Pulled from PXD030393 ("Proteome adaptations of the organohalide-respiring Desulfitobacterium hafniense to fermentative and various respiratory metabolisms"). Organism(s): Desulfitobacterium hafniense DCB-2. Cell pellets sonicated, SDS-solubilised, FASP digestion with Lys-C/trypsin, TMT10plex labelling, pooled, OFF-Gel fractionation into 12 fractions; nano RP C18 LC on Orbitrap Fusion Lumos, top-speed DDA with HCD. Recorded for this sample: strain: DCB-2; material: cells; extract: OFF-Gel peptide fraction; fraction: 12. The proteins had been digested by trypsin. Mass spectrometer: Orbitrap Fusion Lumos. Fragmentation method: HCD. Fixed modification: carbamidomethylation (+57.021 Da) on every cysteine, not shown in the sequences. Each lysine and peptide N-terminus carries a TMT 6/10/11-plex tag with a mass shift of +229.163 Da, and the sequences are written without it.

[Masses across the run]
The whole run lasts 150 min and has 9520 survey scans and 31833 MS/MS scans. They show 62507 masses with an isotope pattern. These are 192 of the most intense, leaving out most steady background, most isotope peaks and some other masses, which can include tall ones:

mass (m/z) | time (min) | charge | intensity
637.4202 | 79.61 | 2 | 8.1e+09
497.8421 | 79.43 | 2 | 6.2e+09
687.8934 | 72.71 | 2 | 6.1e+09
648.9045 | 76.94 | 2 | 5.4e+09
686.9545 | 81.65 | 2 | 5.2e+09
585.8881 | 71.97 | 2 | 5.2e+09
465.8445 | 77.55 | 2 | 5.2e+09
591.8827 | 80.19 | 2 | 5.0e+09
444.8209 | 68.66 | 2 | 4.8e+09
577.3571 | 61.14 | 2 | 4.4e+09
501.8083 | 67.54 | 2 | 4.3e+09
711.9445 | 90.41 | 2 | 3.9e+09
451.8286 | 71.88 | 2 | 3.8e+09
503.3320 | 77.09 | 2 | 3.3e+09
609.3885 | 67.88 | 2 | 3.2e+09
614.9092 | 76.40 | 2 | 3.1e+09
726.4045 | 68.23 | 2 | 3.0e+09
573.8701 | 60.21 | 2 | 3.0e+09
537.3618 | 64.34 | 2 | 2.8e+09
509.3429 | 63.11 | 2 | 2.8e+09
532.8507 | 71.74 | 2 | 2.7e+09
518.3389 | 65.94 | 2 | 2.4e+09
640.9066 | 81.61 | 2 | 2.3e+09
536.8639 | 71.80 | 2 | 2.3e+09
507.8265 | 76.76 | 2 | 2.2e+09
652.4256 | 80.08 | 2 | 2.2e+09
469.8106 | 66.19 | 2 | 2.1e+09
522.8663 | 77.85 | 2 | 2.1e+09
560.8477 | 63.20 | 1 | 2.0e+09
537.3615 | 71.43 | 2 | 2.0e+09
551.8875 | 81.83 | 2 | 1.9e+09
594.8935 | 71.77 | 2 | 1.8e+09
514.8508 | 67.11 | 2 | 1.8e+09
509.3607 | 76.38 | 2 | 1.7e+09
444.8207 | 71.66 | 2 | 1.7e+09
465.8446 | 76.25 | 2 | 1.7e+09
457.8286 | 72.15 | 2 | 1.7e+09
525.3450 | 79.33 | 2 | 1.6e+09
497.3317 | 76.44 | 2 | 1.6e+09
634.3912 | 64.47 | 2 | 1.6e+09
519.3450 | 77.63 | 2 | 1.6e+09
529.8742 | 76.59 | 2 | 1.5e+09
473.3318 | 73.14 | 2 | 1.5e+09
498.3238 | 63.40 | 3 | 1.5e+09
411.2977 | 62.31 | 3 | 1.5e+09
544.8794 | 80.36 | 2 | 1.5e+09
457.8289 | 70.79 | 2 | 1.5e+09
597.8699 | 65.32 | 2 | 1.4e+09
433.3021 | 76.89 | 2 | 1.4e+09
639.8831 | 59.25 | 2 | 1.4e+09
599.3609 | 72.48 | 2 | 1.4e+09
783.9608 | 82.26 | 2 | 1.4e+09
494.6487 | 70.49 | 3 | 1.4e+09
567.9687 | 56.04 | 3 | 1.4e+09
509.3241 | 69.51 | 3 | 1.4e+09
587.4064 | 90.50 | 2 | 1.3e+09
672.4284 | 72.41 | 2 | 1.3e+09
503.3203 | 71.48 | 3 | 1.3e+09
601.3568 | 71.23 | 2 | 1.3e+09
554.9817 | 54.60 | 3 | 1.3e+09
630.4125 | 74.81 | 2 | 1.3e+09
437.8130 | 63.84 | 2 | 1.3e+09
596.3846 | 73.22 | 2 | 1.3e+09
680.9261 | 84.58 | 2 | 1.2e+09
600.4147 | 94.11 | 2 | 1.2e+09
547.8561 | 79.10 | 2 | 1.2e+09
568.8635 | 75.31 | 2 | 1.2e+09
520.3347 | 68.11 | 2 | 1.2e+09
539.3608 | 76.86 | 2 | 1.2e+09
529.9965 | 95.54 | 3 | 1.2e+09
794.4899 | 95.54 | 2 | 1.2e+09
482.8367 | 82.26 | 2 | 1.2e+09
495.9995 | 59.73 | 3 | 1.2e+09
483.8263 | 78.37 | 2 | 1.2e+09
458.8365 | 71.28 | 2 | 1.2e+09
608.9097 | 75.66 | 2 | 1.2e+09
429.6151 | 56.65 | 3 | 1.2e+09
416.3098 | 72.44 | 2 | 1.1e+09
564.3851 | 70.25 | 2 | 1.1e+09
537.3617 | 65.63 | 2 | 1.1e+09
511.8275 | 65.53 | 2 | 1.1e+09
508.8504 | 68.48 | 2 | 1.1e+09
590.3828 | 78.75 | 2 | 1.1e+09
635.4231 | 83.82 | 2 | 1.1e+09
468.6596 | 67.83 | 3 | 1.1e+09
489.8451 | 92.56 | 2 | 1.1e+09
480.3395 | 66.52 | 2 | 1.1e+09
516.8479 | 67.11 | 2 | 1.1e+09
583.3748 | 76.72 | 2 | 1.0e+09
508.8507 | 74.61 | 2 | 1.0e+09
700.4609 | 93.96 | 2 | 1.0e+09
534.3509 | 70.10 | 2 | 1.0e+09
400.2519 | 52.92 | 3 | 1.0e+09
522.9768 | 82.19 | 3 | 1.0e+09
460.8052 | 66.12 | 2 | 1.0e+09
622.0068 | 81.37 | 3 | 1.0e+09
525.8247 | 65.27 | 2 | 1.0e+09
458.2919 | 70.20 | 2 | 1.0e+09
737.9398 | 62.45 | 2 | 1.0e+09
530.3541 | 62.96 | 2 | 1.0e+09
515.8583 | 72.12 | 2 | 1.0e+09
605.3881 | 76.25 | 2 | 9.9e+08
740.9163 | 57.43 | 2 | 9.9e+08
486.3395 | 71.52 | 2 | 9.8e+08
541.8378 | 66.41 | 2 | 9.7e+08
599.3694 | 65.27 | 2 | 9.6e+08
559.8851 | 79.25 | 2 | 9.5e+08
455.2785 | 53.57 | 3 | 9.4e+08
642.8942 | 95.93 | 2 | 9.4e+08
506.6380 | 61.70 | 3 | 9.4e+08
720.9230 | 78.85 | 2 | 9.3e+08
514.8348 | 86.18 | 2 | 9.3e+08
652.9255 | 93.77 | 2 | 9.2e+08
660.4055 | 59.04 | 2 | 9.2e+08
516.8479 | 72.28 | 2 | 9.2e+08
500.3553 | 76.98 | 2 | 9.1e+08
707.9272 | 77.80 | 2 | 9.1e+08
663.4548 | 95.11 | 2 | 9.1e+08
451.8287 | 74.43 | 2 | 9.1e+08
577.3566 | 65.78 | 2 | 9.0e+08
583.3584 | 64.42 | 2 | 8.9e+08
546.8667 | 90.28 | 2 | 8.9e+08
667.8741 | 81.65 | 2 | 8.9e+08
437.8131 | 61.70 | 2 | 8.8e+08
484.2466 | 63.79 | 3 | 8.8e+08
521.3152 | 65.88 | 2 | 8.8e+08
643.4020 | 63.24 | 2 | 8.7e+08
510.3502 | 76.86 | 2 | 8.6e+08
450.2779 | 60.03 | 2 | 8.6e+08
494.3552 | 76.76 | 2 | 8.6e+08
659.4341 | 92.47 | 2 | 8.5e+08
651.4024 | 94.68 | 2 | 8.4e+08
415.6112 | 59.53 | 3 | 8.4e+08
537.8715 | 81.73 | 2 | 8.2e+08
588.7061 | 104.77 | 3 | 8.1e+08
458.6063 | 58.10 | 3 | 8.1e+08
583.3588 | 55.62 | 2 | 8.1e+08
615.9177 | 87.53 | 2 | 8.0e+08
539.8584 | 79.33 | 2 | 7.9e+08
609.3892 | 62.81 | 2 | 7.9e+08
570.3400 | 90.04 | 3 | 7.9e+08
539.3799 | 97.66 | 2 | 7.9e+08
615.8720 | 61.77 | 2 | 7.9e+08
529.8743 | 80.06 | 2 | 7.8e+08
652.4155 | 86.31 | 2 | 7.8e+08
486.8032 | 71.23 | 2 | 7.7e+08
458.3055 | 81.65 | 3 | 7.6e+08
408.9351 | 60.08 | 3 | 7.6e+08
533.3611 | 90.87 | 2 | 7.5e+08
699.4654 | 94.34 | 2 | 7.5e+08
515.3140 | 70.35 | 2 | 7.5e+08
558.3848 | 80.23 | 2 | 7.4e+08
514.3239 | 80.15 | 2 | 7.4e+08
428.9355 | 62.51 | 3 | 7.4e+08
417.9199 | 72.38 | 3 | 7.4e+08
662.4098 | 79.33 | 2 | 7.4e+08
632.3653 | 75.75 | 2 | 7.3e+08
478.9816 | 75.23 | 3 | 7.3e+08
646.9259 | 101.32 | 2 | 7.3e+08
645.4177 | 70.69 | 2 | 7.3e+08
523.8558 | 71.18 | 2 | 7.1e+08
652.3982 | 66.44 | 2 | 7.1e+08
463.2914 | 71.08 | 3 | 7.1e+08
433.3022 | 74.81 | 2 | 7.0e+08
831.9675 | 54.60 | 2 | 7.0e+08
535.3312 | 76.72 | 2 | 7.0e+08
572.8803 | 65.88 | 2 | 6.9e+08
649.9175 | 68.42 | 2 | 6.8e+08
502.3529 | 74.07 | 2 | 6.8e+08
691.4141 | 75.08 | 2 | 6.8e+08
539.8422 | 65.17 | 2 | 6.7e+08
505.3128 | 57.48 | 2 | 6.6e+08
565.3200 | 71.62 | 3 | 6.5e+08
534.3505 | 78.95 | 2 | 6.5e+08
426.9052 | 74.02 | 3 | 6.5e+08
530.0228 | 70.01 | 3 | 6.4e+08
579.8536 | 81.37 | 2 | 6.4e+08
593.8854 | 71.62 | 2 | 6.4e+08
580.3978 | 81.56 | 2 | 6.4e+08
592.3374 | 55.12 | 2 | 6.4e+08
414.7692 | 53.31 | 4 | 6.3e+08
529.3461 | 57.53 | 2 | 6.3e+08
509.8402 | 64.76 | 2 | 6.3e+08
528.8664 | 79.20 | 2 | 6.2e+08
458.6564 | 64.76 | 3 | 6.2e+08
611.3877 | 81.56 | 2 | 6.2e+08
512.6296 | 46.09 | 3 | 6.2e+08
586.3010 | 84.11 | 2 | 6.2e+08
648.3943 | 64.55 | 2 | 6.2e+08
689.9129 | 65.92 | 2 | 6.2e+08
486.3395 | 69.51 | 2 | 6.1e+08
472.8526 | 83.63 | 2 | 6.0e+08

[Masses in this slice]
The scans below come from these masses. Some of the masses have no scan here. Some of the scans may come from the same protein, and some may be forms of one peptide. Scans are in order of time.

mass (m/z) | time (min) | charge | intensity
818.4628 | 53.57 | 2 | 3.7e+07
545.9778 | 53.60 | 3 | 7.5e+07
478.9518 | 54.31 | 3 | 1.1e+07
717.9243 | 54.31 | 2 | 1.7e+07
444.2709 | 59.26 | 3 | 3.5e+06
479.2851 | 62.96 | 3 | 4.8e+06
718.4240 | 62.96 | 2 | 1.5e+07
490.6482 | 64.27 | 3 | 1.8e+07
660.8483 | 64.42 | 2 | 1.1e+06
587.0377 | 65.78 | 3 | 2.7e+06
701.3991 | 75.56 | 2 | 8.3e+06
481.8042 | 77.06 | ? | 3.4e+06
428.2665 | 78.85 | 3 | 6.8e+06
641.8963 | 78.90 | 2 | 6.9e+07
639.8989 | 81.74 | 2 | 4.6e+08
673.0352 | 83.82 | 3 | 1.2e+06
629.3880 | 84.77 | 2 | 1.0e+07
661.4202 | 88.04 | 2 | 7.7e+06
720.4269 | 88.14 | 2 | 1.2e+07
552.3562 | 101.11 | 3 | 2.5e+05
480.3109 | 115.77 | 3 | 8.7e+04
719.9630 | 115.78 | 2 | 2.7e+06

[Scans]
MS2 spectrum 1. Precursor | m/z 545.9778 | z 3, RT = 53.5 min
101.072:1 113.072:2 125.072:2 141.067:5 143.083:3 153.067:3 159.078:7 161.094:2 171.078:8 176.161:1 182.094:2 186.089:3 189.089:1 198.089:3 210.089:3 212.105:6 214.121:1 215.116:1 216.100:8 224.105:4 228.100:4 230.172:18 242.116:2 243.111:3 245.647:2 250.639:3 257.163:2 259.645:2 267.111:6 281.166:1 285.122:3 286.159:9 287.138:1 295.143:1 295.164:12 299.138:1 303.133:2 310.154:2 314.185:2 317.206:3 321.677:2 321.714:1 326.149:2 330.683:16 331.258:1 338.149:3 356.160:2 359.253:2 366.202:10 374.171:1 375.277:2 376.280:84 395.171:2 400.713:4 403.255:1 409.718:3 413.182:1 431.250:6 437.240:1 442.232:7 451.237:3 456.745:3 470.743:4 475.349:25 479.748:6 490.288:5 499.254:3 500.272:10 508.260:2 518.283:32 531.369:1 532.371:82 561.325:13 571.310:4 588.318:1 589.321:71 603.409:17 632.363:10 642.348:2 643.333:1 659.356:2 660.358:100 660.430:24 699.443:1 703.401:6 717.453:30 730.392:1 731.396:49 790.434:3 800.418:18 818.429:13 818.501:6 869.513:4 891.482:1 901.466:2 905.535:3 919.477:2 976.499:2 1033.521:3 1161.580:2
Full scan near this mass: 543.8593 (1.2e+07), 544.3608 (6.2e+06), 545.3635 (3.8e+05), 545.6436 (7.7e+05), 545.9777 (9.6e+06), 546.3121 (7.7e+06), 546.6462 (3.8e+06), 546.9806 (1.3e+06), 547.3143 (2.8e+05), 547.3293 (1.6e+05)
Peaks accounted for: 376.280 y1, 475.349 y2, 532.371 y3, 603.409 y4, 660.430 y5, 717.453 y6, 818.501 y7, 905.535 y8, 317.206 b1, 431.250 b2, 518.283 b3, 589.321 b4, 660.358 b5, 731.396 b6, 818.429 b7, 919.477 b8, 976.499 b9, 1033.521 b10, 1161.580 b12, 359.253 y1-17, 500.272 b3-18, 571.310 b4-18, 642.348 b5-18, 643.333 b5-17, 800.418 b7-18, 901.466 b8-18, 403.255 a2, 490.288 a3, 561.325 a4, 632.363 a5, 703.401 a6, 790.434 a7, 891.482 a8, 141.067 SA-18 internal, 143.083 AA internal, 159.078 SA internal, 161.094 ST-28 internal, 171.078 ST-18 internal, 186.089 GGA internal, 189.089 ST internal, 198.089 TGG-18 internal, 214.121 AAA internal, 216.100 TGG internal, 243.111 GGAG internal, 287.138 TGGA internal, 303.133 STGG internal, 230.172 intact tag
Candidate sequences:
1) SNSAAASTGGAGVK [firm, 99%]
Source protein: Dinitrogenase iron-molybdenum cofactor biosynthesis protein (Dhaf_1982, B8FRA7)

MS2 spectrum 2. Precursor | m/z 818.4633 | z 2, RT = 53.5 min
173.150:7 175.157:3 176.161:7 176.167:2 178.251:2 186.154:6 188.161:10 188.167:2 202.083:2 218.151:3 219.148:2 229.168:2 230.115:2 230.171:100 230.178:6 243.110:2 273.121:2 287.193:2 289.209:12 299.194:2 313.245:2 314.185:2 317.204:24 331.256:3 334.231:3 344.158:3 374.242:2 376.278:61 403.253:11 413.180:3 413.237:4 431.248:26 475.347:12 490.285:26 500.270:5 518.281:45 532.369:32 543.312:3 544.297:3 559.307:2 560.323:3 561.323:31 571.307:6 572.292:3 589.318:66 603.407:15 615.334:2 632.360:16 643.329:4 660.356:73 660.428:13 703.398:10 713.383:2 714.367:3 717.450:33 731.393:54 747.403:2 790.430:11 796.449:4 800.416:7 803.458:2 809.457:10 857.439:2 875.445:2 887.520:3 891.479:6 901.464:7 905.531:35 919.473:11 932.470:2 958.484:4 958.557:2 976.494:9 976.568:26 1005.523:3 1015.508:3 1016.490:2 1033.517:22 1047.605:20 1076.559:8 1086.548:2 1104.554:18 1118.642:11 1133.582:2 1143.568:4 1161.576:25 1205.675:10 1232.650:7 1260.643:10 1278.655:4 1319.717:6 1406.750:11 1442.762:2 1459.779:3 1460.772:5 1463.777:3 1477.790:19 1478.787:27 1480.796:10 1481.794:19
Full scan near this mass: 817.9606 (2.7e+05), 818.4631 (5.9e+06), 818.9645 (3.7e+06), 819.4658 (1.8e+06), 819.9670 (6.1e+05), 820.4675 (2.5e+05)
Same neutral mass as scan 1, at another charge and at about the same time. The peaks in common include that scan's b12, y1, y2, y3, y4, y5, y6 and y8.
Peaks accounted for: 376.278 y1, 475.347 y2, 532.369 y3, 603.407 y4, 660.428 y5, 717.450 y6, 905.531 y8, 976.568 y9, 1047.605 y10, 1118.642 y11, 1205.675 y12, 1319.717 y13, 317.204 b1, 431.248 b2, 518.281 b3, 589.318 b4, 660.356 b5, 731.393 b6, 919.473 b8, 976.494 b9, 1033.517 b10, 1104.554 b11, 1161.576 b12, 1260.643 b13, 887.520 y8-18, 958.557 y9-18, 413.237 b2-18, 500.270 b3-18, 571.307 b4-18, 572.292 b4-17, 643.329 b5-17, 713.383 b6-18, 714.367 b6-17, 800.416 b7-18, 901.464 b8-18, 958.484 b9-18, 1015.508 b10-18, 1016.490 b10-17, 1086.548 b11-18, 1143.568 b12-18, 289.209 a1, 403.253 a2, 490.285 a3, 561.323 a4, 632.360 a5, 703.398 a6, 891.479 a8, 1005.523 a10, 1076.559 a11, 1133.582 a12, 1232.650 a13, 809.457 parent-18^2, 202.083 NS internal, 230.115 SAA internal, 243.110 GGAG internal, 273.121 NSA internal, 344.158 NSAA internal, 230.171 intact tag
Candidate sequences:
1) SNSAAASTGGAGVK [firm, 99%]
Source protein: Dinitrogenase iron-molybdenum cofactor biosynthesis protein (Dhaf_1982, B8FRA7)

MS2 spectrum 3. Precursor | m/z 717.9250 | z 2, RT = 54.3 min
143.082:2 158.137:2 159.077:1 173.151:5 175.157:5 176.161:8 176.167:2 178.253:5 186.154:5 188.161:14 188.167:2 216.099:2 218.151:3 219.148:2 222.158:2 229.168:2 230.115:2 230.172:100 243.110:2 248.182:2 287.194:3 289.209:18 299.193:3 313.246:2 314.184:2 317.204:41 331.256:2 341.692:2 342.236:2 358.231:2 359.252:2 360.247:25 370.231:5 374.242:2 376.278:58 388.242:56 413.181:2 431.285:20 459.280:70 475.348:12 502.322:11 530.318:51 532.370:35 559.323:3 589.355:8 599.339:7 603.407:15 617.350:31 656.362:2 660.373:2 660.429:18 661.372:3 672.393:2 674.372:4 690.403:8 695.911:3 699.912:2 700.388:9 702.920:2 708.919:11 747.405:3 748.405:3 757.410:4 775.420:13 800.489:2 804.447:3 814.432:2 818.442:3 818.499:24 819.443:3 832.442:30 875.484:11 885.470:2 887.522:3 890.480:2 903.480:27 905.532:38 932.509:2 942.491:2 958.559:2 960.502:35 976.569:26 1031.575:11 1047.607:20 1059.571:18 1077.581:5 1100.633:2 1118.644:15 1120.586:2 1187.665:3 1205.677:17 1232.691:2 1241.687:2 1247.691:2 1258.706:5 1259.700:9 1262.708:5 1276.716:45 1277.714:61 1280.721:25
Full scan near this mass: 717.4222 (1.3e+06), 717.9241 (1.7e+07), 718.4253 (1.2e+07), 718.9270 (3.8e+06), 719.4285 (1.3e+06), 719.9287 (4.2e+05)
Compared with scan 1, the neutral mass is about 201.08 Da lighter. Shared peaks include scan 1's b1, y1, y2, y3, y4, y5, y7 and y8. Moved by the same mass: that scan's b4 to 388.242 (b2 here), b5 to 459.280 (b3 here), b6 to 530.318 (b4 here), b7 to 617.350 (b5 here), b9 to 775.420 (b7 here).
Peaks accounted for: 376.278 y1, 475.348 y2, 532.370 y3, 603.407 y4, 660.429 y5, 818.499 y7, 905.532 y8, 976.569 y9, 1047.607 y10, 1118.644 y11, 317.204 b1, 388.242 b2, 459.280 b3, 530.318 b4, 617.350 b5, 775.420 b7, 832.442 b8, 903.480 b9, 960.502 b10, 1059.571 b11, 359.252 y1-17, 800.489 y7-18, 887.522 y8-18, 958.559 y9-18, 1100.633 y11-18, 370.231 b2-18, 599.339 b5-18, 700.388 b6-18, 757.410 b7-18, 814.432 b8-18, 885.470 b9-18, 942.491 b10-18, 289.209 a1, 360.247 a2, 431.285 a3, 502.322 a4, 589.355 a5, 804.447 a8, 875.484 a9, 932.509 a10, 1031.575 a11, 708.919 parent-18^2, 143.082 AA internal, 159.077 AS internal, 216.099 TGG internal, 230.115 AAS internal, 243.110 GGAG internal, 230.172 intact tag
Candidate sequences:
1) SAAASTGGAGVK [firm, 98%]
Source protein: Dinitrogenase iron-molybdenum cofactor biosynthesis protein (Dhaf_1982, B8FRA7)

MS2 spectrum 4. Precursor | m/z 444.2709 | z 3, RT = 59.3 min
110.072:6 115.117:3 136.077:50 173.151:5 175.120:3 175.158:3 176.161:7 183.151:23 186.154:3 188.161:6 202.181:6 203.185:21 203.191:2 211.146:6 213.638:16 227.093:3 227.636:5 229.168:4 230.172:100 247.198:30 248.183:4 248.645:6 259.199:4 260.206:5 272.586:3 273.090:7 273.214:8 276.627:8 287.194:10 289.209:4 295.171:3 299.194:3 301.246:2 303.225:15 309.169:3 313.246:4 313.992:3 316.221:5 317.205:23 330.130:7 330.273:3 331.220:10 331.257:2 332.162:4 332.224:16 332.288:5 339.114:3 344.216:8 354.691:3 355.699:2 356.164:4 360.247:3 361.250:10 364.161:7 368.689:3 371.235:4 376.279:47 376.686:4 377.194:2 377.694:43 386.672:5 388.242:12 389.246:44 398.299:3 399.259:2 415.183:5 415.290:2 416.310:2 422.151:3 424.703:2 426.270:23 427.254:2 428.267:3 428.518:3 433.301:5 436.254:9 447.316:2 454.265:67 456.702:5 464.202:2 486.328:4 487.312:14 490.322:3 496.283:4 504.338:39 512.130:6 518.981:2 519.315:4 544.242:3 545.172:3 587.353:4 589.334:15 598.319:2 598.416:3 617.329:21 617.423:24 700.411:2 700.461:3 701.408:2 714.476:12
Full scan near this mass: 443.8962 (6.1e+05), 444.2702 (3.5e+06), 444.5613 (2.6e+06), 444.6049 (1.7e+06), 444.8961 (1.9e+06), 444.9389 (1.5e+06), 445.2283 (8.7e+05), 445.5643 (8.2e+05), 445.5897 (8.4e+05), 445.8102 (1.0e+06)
Peaks accounted for: 376.279 y1, 504.338 y2, 617.423 y3, 714.476 y4, 317.205 b1, 454.265 b2, 227.636 b2^2, 617.329 b3, 309.169 b3^2, 486.328 y2-18, 487.312 y2-17, 436.254 b2-18, 289.209 a1, 426.270 a2, 589.334 a3, 110.072 Imm-H, 136.077 Imm-Y, 230.172 intact tag
Candidate sequences:
1) SHYPLQK [firm, 99%]
Source protein: Aminomethyltransferase (gcvT, B8FT33)

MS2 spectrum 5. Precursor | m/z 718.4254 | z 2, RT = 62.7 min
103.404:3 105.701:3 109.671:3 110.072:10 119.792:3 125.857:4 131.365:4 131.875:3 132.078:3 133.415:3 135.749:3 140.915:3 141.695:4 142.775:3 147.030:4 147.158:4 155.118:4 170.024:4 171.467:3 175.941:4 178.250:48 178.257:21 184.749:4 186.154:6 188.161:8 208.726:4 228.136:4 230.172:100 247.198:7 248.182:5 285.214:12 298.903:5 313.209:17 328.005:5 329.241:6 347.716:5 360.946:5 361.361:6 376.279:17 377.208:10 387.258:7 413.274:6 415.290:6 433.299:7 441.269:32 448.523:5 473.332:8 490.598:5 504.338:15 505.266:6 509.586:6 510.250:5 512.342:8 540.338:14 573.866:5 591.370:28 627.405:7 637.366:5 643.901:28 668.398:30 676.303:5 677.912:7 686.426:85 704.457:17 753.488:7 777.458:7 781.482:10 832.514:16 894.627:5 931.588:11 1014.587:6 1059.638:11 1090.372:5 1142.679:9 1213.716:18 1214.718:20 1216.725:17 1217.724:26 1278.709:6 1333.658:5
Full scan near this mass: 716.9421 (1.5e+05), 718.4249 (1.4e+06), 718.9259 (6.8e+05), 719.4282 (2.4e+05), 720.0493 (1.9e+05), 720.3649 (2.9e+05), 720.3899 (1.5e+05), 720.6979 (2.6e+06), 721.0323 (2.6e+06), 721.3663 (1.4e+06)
Peaks accounted for: 376.279 y1, 504.338 y2, 591.370 y3, 704.457 y4, 832.514 y5, 931.588 y6, 1059.638 y7, 377.208 b1, 505.266 b2, 441.269 b2-64, 540.338 b3-64, 668.398 b4-64, 781.482 b5-64, 686.426 parent-64^2, 230.172 intact tag
Candidate sequences:
1) M(ox)QVQLSQK [good, 90%]
Source protein: Coat F domain protein (Dhaf_2842, B8FXE7)

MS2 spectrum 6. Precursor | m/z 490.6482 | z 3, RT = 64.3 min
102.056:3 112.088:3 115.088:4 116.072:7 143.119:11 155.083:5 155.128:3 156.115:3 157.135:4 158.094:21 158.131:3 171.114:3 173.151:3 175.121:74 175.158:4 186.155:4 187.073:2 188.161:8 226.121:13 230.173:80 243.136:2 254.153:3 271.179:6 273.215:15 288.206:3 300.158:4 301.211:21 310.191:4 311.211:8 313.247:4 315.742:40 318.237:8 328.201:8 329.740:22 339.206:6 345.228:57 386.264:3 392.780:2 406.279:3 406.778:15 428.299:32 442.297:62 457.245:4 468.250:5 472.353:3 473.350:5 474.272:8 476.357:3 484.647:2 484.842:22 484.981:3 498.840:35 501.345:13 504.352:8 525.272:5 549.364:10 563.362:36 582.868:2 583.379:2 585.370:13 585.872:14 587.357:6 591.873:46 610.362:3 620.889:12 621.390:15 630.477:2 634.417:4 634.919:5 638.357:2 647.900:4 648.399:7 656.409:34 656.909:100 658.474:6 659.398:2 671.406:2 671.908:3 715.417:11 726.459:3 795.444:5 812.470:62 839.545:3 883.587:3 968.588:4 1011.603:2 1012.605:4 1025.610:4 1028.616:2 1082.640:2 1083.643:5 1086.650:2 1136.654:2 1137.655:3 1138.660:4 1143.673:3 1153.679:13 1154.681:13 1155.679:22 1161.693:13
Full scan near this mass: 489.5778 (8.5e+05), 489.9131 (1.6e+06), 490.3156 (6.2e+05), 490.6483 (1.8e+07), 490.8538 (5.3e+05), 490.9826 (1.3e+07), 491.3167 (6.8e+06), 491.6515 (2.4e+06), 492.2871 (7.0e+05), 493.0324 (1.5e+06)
Peaks accounted for: 175.121 y1, 288.206 y2, 345.228 y3, 474.272 y4, 587.357 y5, 715.417 y7, 812.470 y8, 585.370 y9^2, 301.211 b1, 658.474 b2, 329.740 b2^2, 406.778 b4^2, 883.587 b5, 442.297 b5^2, 498.840 b6^2, 563.362 b7^2, 591.873 b8^2, 158.094 y1-17, 271.179 y2-17, 328.201 y3-17, 457.245 y4-17, 795.444 y8-17, 582.868 b8-18^2, 273.215 a1, 630.477 a2, 484.647 parent-18^3, 143.119 GI-28 internal, 155.083 PG internal, 171.114 GI internal, 187.073 EG internal, 226.121 PGA internal, 243.136 IE internal, 300.158 IEG internal, 339.206 PGAI internal, 468.250 PGAIE internal, 525.272 PGAIEG internal, 583.379 KPGA internal, 102.056 Imm-E, 112.088 Imm-R-17, 230.173 intact tag, 484.981 parent-18^3 13C, 585.872 y9^2 13C
Candidate sequences:
1) AKPGAIEGIR [firm, 99%]
Source protein: Ferredoxin (Dhaf_4322, B8FUQ7)

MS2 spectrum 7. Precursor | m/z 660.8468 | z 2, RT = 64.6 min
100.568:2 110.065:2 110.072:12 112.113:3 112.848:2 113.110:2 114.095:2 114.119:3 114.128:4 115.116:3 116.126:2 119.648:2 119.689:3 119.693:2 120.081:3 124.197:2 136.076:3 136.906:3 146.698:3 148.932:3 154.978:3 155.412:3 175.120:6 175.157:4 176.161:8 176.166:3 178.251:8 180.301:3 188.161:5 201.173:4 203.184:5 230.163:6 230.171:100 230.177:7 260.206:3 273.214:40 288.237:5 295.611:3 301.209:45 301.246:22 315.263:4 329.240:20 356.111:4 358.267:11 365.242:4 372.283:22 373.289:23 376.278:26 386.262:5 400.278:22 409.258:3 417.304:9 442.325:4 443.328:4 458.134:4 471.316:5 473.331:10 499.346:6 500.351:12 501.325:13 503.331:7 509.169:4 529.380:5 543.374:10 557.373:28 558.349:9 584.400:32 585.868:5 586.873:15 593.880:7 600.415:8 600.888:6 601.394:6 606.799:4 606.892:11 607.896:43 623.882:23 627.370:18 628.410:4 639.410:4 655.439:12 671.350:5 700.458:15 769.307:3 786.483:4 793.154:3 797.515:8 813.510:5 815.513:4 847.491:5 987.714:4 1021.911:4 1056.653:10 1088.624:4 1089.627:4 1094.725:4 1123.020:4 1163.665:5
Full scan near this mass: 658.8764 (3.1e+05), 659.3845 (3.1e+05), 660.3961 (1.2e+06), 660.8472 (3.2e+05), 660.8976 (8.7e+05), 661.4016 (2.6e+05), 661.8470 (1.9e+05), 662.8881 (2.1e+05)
Peaks accounted for: none
Candidate sequences: none found

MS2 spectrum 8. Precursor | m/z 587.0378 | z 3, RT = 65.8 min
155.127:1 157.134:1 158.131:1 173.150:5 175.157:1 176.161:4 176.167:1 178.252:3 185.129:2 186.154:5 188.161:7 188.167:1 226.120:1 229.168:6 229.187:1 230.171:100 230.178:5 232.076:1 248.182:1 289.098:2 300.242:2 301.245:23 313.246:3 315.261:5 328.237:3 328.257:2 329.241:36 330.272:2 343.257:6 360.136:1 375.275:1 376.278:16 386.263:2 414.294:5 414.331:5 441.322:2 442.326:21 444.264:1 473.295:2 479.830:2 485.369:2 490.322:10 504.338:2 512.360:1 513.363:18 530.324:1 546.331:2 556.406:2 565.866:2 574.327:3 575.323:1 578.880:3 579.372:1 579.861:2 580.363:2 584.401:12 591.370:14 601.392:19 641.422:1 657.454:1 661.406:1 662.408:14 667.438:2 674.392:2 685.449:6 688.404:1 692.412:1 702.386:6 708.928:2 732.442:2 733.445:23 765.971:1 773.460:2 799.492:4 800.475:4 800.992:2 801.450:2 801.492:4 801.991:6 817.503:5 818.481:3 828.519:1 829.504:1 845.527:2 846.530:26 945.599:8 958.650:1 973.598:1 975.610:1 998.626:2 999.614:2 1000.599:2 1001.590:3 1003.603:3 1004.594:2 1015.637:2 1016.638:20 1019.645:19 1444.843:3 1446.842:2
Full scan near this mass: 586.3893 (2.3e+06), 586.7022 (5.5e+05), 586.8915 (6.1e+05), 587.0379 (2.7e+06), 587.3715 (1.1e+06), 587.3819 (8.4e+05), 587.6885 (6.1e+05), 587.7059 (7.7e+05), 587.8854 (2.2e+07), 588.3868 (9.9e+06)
Peaks accounted for: 376.278 y1, 504.338 y2, 601.392 y3, 958.650 y4, 479.830 y4^2, 708.928 y8^2, 343.257 b1, 414.294 b2, 574.327 b3, 702.386 b4, 801.450 b5, 579.861 b6^2, 692.412 b8^2, 315.261 a1, 546.331 a3, 674.392 a4, 773.460 a5, 230.171 intact tag, 580.363 b6^2 13C
Candidate sequences:
1) LACQVKPQK [good, 90%]
Source protein: Ferredoxin (Dhaf_4322, B8FUQ7)

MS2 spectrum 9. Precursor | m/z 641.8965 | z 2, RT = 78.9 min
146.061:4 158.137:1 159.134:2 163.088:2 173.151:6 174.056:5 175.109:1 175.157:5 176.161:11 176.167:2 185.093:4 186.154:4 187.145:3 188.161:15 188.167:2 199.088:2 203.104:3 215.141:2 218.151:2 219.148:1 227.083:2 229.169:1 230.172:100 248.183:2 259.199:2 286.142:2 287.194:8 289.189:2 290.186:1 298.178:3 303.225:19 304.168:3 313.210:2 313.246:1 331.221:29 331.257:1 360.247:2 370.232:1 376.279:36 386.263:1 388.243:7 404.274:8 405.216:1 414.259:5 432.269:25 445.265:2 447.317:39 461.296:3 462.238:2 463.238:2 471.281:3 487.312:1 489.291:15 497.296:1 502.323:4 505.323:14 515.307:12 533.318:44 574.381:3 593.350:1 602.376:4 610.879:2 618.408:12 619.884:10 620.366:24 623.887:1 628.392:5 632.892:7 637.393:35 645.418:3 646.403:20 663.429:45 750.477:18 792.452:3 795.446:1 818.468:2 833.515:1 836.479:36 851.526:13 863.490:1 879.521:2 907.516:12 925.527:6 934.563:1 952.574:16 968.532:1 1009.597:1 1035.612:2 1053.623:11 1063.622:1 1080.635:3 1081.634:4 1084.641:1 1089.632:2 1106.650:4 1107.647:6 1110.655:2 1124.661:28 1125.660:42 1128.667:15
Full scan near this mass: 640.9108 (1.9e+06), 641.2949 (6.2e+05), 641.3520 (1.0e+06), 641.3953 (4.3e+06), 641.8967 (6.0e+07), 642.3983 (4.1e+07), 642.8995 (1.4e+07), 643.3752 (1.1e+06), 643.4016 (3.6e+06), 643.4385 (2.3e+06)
Peaks accounted for: 376.279 y1, 447.317 y2, 637.393 y3, 750.477 y4, 851.526 y5, 952.574 y6, 331.221 b1, 432.269 b2, 533.318 b3, 646.403 b4, 836.479 b5, 907.516 b6, 620.366 y3-17, 833.515 y5-18, 934.563 y6-18, 414.259 b2-18, 515.307 b3-18, 628.392 b4-18, 818.468 b5-18, 303.225 a1, 404.274 a2, 505.323 a3, 618.408 a4, 879.521 a6, 632.892 parent-18^2, 175.109 TT-28 internal, 185.093 TT-18 internal, 187.145 TL-28 internal, 203.104 TT internal, 215.141 TL internal, 304.168 LW(kyn) internal, 405.216 TLW(kyn) internal, 230.172 intact tag
Candidate sequences:
1) TTTLW(kyn)AK [good, 90%]
Source protein: Dinitrogenase iron-molybdenum cofactor biosynthesis protein (Dhaf_1982, B8FRA7)

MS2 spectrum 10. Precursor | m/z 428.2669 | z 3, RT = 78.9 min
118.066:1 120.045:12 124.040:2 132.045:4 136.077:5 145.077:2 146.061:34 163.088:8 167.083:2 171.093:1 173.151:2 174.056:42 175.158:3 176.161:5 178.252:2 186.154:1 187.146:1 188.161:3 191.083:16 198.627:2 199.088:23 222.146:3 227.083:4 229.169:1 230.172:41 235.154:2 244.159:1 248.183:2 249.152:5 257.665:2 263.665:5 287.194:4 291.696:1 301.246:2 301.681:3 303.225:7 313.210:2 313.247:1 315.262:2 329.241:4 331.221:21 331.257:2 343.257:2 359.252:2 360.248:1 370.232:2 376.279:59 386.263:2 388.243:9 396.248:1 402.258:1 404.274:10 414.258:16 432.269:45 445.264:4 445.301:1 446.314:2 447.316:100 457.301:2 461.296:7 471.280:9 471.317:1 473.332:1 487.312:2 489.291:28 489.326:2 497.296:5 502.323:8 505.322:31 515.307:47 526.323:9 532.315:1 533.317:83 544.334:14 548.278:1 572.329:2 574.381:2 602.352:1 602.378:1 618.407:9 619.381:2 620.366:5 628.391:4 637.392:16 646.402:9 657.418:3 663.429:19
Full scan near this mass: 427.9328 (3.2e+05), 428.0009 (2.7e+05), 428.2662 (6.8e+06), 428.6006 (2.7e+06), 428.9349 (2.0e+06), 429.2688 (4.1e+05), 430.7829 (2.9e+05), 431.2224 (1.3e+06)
The same neutral mass as scan 9, at another charge and at about the same time. Shared peaks include that scan's b1, b2, b3, b4, y1, y2 and y3.
Peaks accounted for: 376.279 y1, 447.316 y2, 637.392 y3, 331.221 b1, 432.269 b2, 533.317 b3, 646.402 b4, 359.252 y1-17, 619.381 y3-18, 620.366 y3-17, 414.258 b2-18, 515.307 b3-18, 628.391 b4-18, 303.225 a1, 404.274 a2, 505.322 a3, 618.407 a4, 230.172 intact tag
Candidate sequences:
1) TTTLW(kyn)AK [good, 90%]
Source protein: Dinitrogenase iron-molybdenum cofactor biosynthesis protein (Dhaf_1982, B8FRA7)

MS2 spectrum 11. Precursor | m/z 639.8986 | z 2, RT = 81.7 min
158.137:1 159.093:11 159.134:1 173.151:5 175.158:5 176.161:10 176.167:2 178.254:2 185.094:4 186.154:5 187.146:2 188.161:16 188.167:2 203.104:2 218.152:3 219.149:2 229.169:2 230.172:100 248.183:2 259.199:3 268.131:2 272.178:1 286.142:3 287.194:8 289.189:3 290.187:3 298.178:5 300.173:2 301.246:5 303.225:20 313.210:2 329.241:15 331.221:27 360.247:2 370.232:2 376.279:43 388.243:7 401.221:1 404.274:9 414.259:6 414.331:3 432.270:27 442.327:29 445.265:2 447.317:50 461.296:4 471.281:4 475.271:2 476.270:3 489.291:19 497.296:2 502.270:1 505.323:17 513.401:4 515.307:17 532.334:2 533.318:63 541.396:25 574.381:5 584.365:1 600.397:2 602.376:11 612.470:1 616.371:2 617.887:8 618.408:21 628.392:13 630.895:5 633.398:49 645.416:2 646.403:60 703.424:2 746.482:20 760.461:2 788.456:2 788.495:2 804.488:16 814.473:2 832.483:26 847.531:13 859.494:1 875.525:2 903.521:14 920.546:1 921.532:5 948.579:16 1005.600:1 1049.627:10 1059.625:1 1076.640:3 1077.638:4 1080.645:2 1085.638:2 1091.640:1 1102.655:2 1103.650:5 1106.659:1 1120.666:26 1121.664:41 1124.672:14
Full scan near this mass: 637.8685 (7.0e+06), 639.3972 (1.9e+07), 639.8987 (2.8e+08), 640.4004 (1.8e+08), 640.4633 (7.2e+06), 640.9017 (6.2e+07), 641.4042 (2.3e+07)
Against scan 9, this peptide measures about 4.00 Da lighter. Shared peaks include that scan's b1, b2, b3, b4, y1 and y2. Shifted by that mass: scan 9's b5 to 832.483, b6 to 903.521, y3 to 633.398, y4 to 746.482, y5 to 847.531.
Peaks accounted for: 376.279 y1, 447.317 y2, 633.398 y3, 746.482 y4, 847.531 y5, 948.579 y6, 331.221 b1, 432.270 b2, 533.318 b3, 646.403 b4, 832.483 b5, 903.521 b6, 616.371 y3-17, 414.259 b2-18, 515.307 b3-18, 628.392 b4-18, 814.473 b5-18, 303.225 a1, 404.274 a2, 505.323 a3, 618.408 a4, 804.488 a5, 875.525 a6, 630.895 parent-18^2, 185.094 TT-18 internal, 203.104 TT internal, 272.178 LW-28 internal, 300.173 LW internal, 401.221 TLW internal, 502.270 TTLW internal, 159.093 Imm-W, 230.172 intact tag
Candidate sequences:
1) TTTLWAK [firm, 99%]
Source protein: Dinitrogenase iron-molybdenum cofactor biosynthesis protein (Dhaf_1982, B8FRA7)

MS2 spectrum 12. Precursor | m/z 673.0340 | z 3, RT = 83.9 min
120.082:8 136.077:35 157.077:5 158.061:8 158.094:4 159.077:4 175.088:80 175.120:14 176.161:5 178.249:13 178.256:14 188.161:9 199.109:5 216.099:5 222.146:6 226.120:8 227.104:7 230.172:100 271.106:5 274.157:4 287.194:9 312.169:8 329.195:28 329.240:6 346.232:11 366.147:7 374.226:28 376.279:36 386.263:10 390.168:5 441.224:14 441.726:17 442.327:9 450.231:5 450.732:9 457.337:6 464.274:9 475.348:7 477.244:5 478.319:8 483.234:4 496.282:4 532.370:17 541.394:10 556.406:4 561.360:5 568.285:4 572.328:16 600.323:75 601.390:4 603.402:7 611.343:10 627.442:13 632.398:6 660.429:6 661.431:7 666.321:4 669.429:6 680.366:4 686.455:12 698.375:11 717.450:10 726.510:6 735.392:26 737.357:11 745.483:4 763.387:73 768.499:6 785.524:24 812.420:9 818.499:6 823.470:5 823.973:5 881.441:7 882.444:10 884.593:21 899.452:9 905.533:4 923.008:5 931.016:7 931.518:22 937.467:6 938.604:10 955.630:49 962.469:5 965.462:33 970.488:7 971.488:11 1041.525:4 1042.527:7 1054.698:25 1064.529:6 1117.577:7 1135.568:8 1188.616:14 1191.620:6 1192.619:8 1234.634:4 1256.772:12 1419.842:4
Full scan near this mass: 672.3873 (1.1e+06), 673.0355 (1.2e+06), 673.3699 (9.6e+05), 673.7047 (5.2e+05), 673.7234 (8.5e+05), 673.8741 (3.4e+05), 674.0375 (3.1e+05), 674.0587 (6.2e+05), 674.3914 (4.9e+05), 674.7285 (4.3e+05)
Compared with scan 2, this peptide measures about 381.17 Da heavier. Recurring here: that scan's y1, y2, y3, y4, y5, y6 and y8. Moved by the same mass: that scan's b1 to 698.375 (b4 here), b2 to 812.420 (b5 here), b3 to 899.452 (b6 here), b4 to 970.488 (b7 here), b5 to 1041.525 (b8 here).
Peaks accounted for: 376.279 y1, 475.348 y2, 532.370 y3, 603.402 y4, 660.429 y5, 717.450 y6, 818.499 y7, 905.533 y8, 464.274 b2, 611.343 b3, 698.375 b4, 812.420 b5, 899.452 b6, 970.488 b7, 1041.525 b8, 457.337 y2-18, 680.366 b4-18, 881.441 b6-18, 120.082 Imm-F, 230.172 intact tag
Candidate sequences:
1) SFFSNSAAASTGGAGVK [good, 90%]
Source protein: Dinitrogenase iron-molybdenum cofactor biosynthesis protein (Dhaf_1982, B8FRA7)

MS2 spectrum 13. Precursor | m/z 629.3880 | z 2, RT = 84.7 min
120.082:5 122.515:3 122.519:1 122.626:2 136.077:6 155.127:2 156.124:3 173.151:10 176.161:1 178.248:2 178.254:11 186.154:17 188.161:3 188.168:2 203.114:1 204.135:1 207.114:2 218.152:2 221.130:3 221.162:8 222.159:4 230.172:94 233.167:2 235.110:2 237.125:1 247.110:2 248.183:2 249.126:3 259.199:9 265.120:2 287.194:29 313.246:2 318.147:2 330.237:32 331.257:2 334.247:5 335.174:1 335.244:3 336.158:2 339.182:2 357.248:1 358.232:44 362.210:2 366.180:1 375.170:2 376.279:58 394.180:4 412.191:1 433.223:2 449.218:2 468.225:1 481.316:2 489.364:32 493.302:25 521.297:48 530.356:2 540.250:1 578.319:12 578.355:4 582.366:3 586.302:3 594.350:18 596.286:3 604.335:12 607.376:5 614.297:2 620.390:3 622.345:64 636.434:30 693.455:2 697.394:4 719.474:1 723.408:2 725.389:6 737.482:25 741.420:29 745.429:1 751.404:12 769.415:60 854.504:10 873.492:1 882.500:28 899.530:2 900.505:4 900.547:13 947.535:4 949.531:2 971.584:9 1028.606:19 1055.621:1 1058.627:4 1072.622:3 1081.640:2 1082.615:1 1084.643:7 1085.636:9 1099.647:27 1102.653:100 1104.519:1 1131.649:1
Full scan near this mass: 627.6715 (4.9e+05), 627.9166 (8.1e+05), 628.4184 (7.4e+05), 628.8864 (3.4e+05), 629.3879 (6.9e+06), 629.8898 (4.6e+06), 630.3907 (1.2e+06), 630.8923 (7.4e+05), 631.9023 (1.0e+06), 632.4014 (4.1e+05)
Peaks accounted for: 376.279 y1, 489.364 y2, 636.434 y3, 737.482 y4, 900.547 y5, 971.584 y6, 287.194 b1, 358.232 b2, 521.297 b3, 622.345 b4, 769.415 b5, 882.500 b6, 719.474 y4-18, 604.335 b4-18, 751.404 b5-18, 259.199 a1, 330.237 a2, 493.302 a3, 594.350 a4, 741.420 a5, 854.504 a6, 620.390 parent-18^2, 207.114 AY-28 internal, 221.130 TF-28 internal, 235.110 AY internal, 237.125 YT-28 internal, 247.110 YT-18 internal, 249.126 TF internal, 265.120 YT internal, 318.147 AYT-18 internal, 336.158 AYT internal, 362.210 TFI internal, 394.180 YTF-18 internal, 412.191 YTF internal, 120.082 Imm-F, 136.077 Imm-Y, 230.172 intact tag
Candidate sequences:
1) GAYTFIK [firm, 99%]
Source protein: Nickel-dependent hydrogenase large subunit (Dhaf_3270, B8G2D8)

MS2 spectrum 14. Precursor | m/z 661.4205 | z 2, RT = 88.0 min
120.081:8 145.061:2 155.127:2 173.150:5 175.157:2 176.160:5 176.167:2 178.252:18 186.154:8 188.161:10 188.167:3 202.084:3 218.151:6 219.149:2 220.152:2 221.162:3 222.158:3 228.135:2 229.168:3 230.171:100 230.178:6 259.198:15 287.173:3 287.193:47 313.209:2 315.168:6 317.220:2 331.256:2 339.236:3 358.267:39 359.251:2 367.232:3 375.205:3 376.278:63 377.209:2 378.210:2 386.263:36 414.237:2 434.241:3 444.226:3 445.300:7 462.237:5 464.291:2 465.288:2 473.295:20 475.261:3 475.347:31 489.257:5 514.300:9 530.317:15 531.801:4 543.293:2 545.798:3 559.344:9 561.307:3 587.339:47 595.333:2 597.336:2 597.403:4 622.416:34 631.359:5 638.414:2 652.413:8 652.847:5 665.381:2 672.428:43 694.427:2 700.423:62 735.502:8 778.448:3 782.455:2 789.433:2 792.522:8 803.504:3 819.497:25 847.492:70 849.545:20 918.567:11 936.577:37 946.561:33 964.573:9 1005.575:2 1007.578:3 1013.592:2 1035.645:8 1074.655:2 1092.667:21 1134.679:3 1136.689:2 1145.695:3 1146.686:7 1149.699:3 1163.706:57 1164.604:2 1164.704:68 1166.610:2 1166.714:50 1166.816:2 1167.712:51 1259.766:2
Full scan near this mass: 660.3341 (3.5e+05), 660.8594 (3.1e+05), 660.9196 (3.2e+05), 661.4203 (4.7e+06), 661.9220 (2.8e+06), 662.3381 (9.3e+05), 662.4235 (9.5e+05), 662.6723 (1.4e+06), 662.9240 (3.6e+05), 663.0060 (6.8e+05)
Peaks accounted for: 376.278 y1, 475.347 y2, 622.416 y3, 735.502 y4, 792.522 y5, 849.545 y6, 936.577 y7, 1035.645 y8, 287.193 b1, 386.263 b2, 473.295 b3, 530.317 b4, 587.339 b5, 700.423 b6, 847.492 b7, 946.561 b8, 359.251 y1-17, 918.567 y7-18, 259.198 a1, 358.267 a2, 445.300 a3, 559.344 a5, 672.428 a6, 819.497 a7, 652.413 parent-18^2, 145.061 SG internal, 202.084 SGG internal, 228.135 GGL internal, 315.168 SGGL internal, 375.205 GGLF internal, 120.081 Imm-F, 230.171 intact tag
Candidate sequences:
1) GVSGGLFVK [firm, 99%]
Source protein: Zinc finger CDGSH-type domain protein (Dhaf_0591, B8FV11)

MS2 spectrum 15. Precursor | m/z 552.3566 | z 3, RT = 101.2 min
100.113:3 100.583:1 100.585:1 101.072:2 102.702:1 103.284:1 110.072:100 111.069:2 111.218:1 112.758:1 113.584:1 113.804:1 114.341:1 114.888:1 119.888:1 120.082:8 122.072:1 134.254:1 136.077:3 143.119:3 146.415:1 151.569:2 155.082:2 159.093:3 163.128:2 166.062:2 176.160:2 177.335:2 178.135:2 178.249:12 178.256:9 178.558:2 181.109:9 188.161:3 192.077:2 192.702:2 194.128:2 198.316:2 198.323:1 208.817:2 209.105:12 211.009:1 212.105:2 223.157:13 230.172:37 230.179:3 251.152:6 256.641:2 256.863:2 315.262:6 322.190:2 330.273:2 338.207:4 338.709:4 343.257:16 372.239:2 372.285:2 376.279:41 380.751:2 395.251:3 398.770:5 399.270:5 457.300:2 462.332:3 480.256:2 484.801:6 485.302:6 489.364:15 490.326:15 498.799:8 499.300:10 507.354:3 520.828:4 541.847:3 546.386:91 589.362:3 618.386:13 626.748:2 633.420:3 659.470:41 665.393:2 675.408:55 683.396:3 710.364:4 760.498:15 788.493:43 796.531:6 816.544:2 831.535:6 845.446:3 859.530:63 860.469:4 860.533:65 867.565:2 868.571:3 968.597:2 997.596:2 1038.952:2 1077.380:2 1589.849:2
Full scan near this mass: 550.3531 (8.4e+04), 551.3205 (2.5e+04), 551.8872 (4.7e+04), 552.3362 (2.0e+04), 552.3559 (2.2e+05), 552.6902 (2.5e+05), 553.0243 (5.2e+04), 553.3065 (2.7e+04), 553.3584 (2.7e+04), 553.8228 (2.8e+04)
Peaks accounted for: 376.279 y1, 489.364 y2, 546.386 y3, 659.470 y4, 796.531 y5, 398.770 y5^2, 867.565 y6, 343.257 b1, 490.326 b2, 618.386 b3, 675.408 b4, 788.493 b5, 859.530 b6, 498.799 b7^2, 315.262 a1, 462.332 a2, 760.498 a5, 831.535 a6, 181.109 AH-28 internal, 209.105 AH internal, 223.157 HI-28 internal, 251.152 HI internal, 322.190 IAH internal, 101.072 Imm-Q, 110.072 Imm-H, 120.082 Imm-F, 230.172 intact tag, 499.300 b7^2 13C, 860.533 b6 13C, 868.571 y6 13C
Candidate sequences:
1) LFQGIAHIGIK [firm, 99%]
Source protein: Glyoxalase/bleomycin resistance protein/dioxygenase (Dhaf_1334, B8G272)

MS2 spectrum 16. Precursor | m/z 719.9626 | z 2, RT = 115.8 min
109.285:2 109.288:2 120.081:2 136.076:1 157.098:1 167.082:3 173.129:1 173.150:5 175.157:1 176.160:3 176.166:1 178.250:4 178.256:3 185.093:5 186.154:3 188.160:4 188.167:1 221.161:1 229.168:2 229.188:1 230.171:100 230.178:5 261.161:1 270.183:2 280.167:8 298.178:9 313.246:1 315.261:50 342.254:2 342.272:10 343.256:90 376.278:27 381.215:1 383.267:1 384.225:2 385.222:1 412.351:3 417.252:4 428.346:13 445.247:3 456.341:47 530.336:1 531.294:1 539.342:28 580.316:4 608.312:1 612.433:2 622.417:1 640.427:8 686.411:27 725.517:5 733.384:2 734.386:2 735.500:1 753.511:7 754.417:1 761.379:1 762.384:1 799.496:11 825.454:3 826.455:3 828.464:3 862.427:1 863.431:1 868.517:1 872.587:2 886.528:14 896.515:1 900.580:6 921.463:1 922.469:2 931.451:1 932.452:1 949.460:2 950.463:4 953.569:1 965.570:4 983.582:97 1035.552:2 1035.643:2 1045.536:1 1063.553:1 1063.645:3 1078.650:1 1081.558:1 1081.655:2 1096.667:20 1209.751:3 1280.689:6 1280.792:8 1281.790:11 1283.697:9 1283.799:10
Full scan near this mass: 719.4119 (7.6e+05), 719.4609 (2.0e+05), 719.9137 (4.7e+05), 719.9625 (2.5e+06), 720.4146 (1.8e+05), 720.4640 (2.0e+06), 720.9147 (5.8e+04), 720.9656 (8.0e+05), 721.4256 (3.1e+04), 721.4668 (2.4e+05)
Peaks accounted for: 376.278 y1, 539.342 y2, 686.411 y3, 799.496 y4, 886.528 y5, 983.582 y6, 1096.667 y7, 343.256 b1, 456.341 b2, 640.427 b4, 753.511 b5, 900.580 b6, 1063.645 b7, 868.517 y5-18, 965.570 y6-18, 1078.650 y7-18, 622.417 b4-18, 735.500 b5-18, 315.261 a1, 428.346 a2, 612.433 a4, 725.517 a5, 872.587 a6, 1035.643 a7, 157.098 PS-28 internal, 167.082 PS-18 internal, 185.093 PS internal, 261.161 LF internal, 280.167 IPS-18 internal, 298.178 IPS internal, 445.247 PSLF internal, 608.312 PSLFY internal, 120.081 Imm-F, 136.076 Imm-Y, 230.171 intact tag
Candidate sequences:
1) IIPSLFYK [firm, 99%]
Source protein: Aminomethyltransferase (gcvT, B8FT33)

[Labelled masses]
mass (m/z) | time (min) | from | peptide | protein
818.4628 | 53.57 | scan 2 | SNSAAASTGGAGVK | Dinitrogenase iron-molybdenum cofactor biosynthesis protein (B8FRA7)
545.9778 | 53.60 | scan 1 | SNSAAASTGGAGVK | Dinitrogenase iron-molybdenum cofactor biosynthesis protein (B8FRA7)
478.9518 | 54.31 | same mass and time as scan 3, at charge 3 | SAAASTGGAGVK | Dinitrogenase iron-molybdenum cofactor biosynthesis protein (B8FRA7)
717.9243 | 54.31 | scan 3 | SAAASTGGAGVK | Dinitrogenase iron-molybdenum cofactor biosynthesis protein (B8FRA7)
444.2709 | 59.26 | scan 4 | SHYPLQK | gcvT
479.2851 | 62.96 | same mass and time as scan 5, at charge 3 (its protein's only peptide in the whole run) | M(ox)QVQLSQK | Coat F domain protein (B8FXE7) (rests on one peptide)
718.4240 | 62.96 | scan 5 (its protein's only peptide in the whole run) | M(ox)QVQLSQK | Coat F domain protein (B8FXE7) (rests on one peptide)
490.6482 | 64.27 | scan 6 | AKPGAIEGIR | Ferredoxin (B8FUQ7)
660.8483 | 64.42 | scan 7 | unassigned | -
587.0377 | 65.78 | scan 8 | LACQVKPQK | Ferredoxin (B8FUQ7)
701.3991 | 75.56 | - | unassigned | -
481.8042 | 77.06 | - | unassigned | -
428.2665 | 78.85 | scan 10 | TTTLW(kyn)AK | Dinitrogenase iron-molybdenum cofactor biosynthesis protein (B8FRA7)
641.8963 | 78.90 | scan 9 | TTTLW(kyn)AK | Dinitrogenase iron-molybdenum cofactor biosynthesis protein (B8FRA7)
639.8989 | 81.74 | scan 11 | TTTLWAK | Dinitrogenase iron-molybdenum cofactor biosynthesis protein (B8FRA7)
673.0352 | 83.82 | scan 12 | SFFSNSAAASTGGAGVK | Dinitrogenase iron-molybdenum cofactor biosynthesis protein (B8FRA7)
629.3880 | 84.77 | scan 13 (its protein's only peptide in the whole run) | GAYTFIK | Nickel-dependent hydrogenase large subunit (B8G2D8) (rests on one peptide)
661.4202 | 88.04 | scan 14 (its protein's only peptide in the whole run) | GVSGGLFVK | Zinc finger CDGSH-type domain protein (B8FV11) (rests on one peptide)
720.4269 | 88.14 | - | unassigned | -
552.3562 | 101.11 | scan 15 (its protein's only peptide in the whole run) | LFQGIAHIGIK | Glyoxalase/bleomycin resistance protein/dioxygenase (B8G272) (rests on one peptide)
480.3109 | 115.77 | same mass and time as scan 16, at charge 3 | IIPSLFYK | gcvT
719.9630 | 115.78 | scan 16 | IIPSLFYK | gcvT

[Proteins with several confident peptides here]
- Scans 1, 2, 3, 9, 10, 11 and 12: 4 peptides of Dinitrogenase iron-molybdenum cofactor biosynthesis protein (Dhaf_1982, B8FRA7). These scans cover residues 37-53 and 89-95 of its 122 residues.
- Scans 4 and 16: 2 peptides of Aminomethyltransferase (gcvT, B8FT33). These scans cover residues 299-305 and 355-362 of its 365 residues.
- Scans 6 and 8: 2 peptides of Ferredoxin (Dhaf_4322, B8FUQ7). These scans cover residues 73-81 and 397-406 of its 611 residues.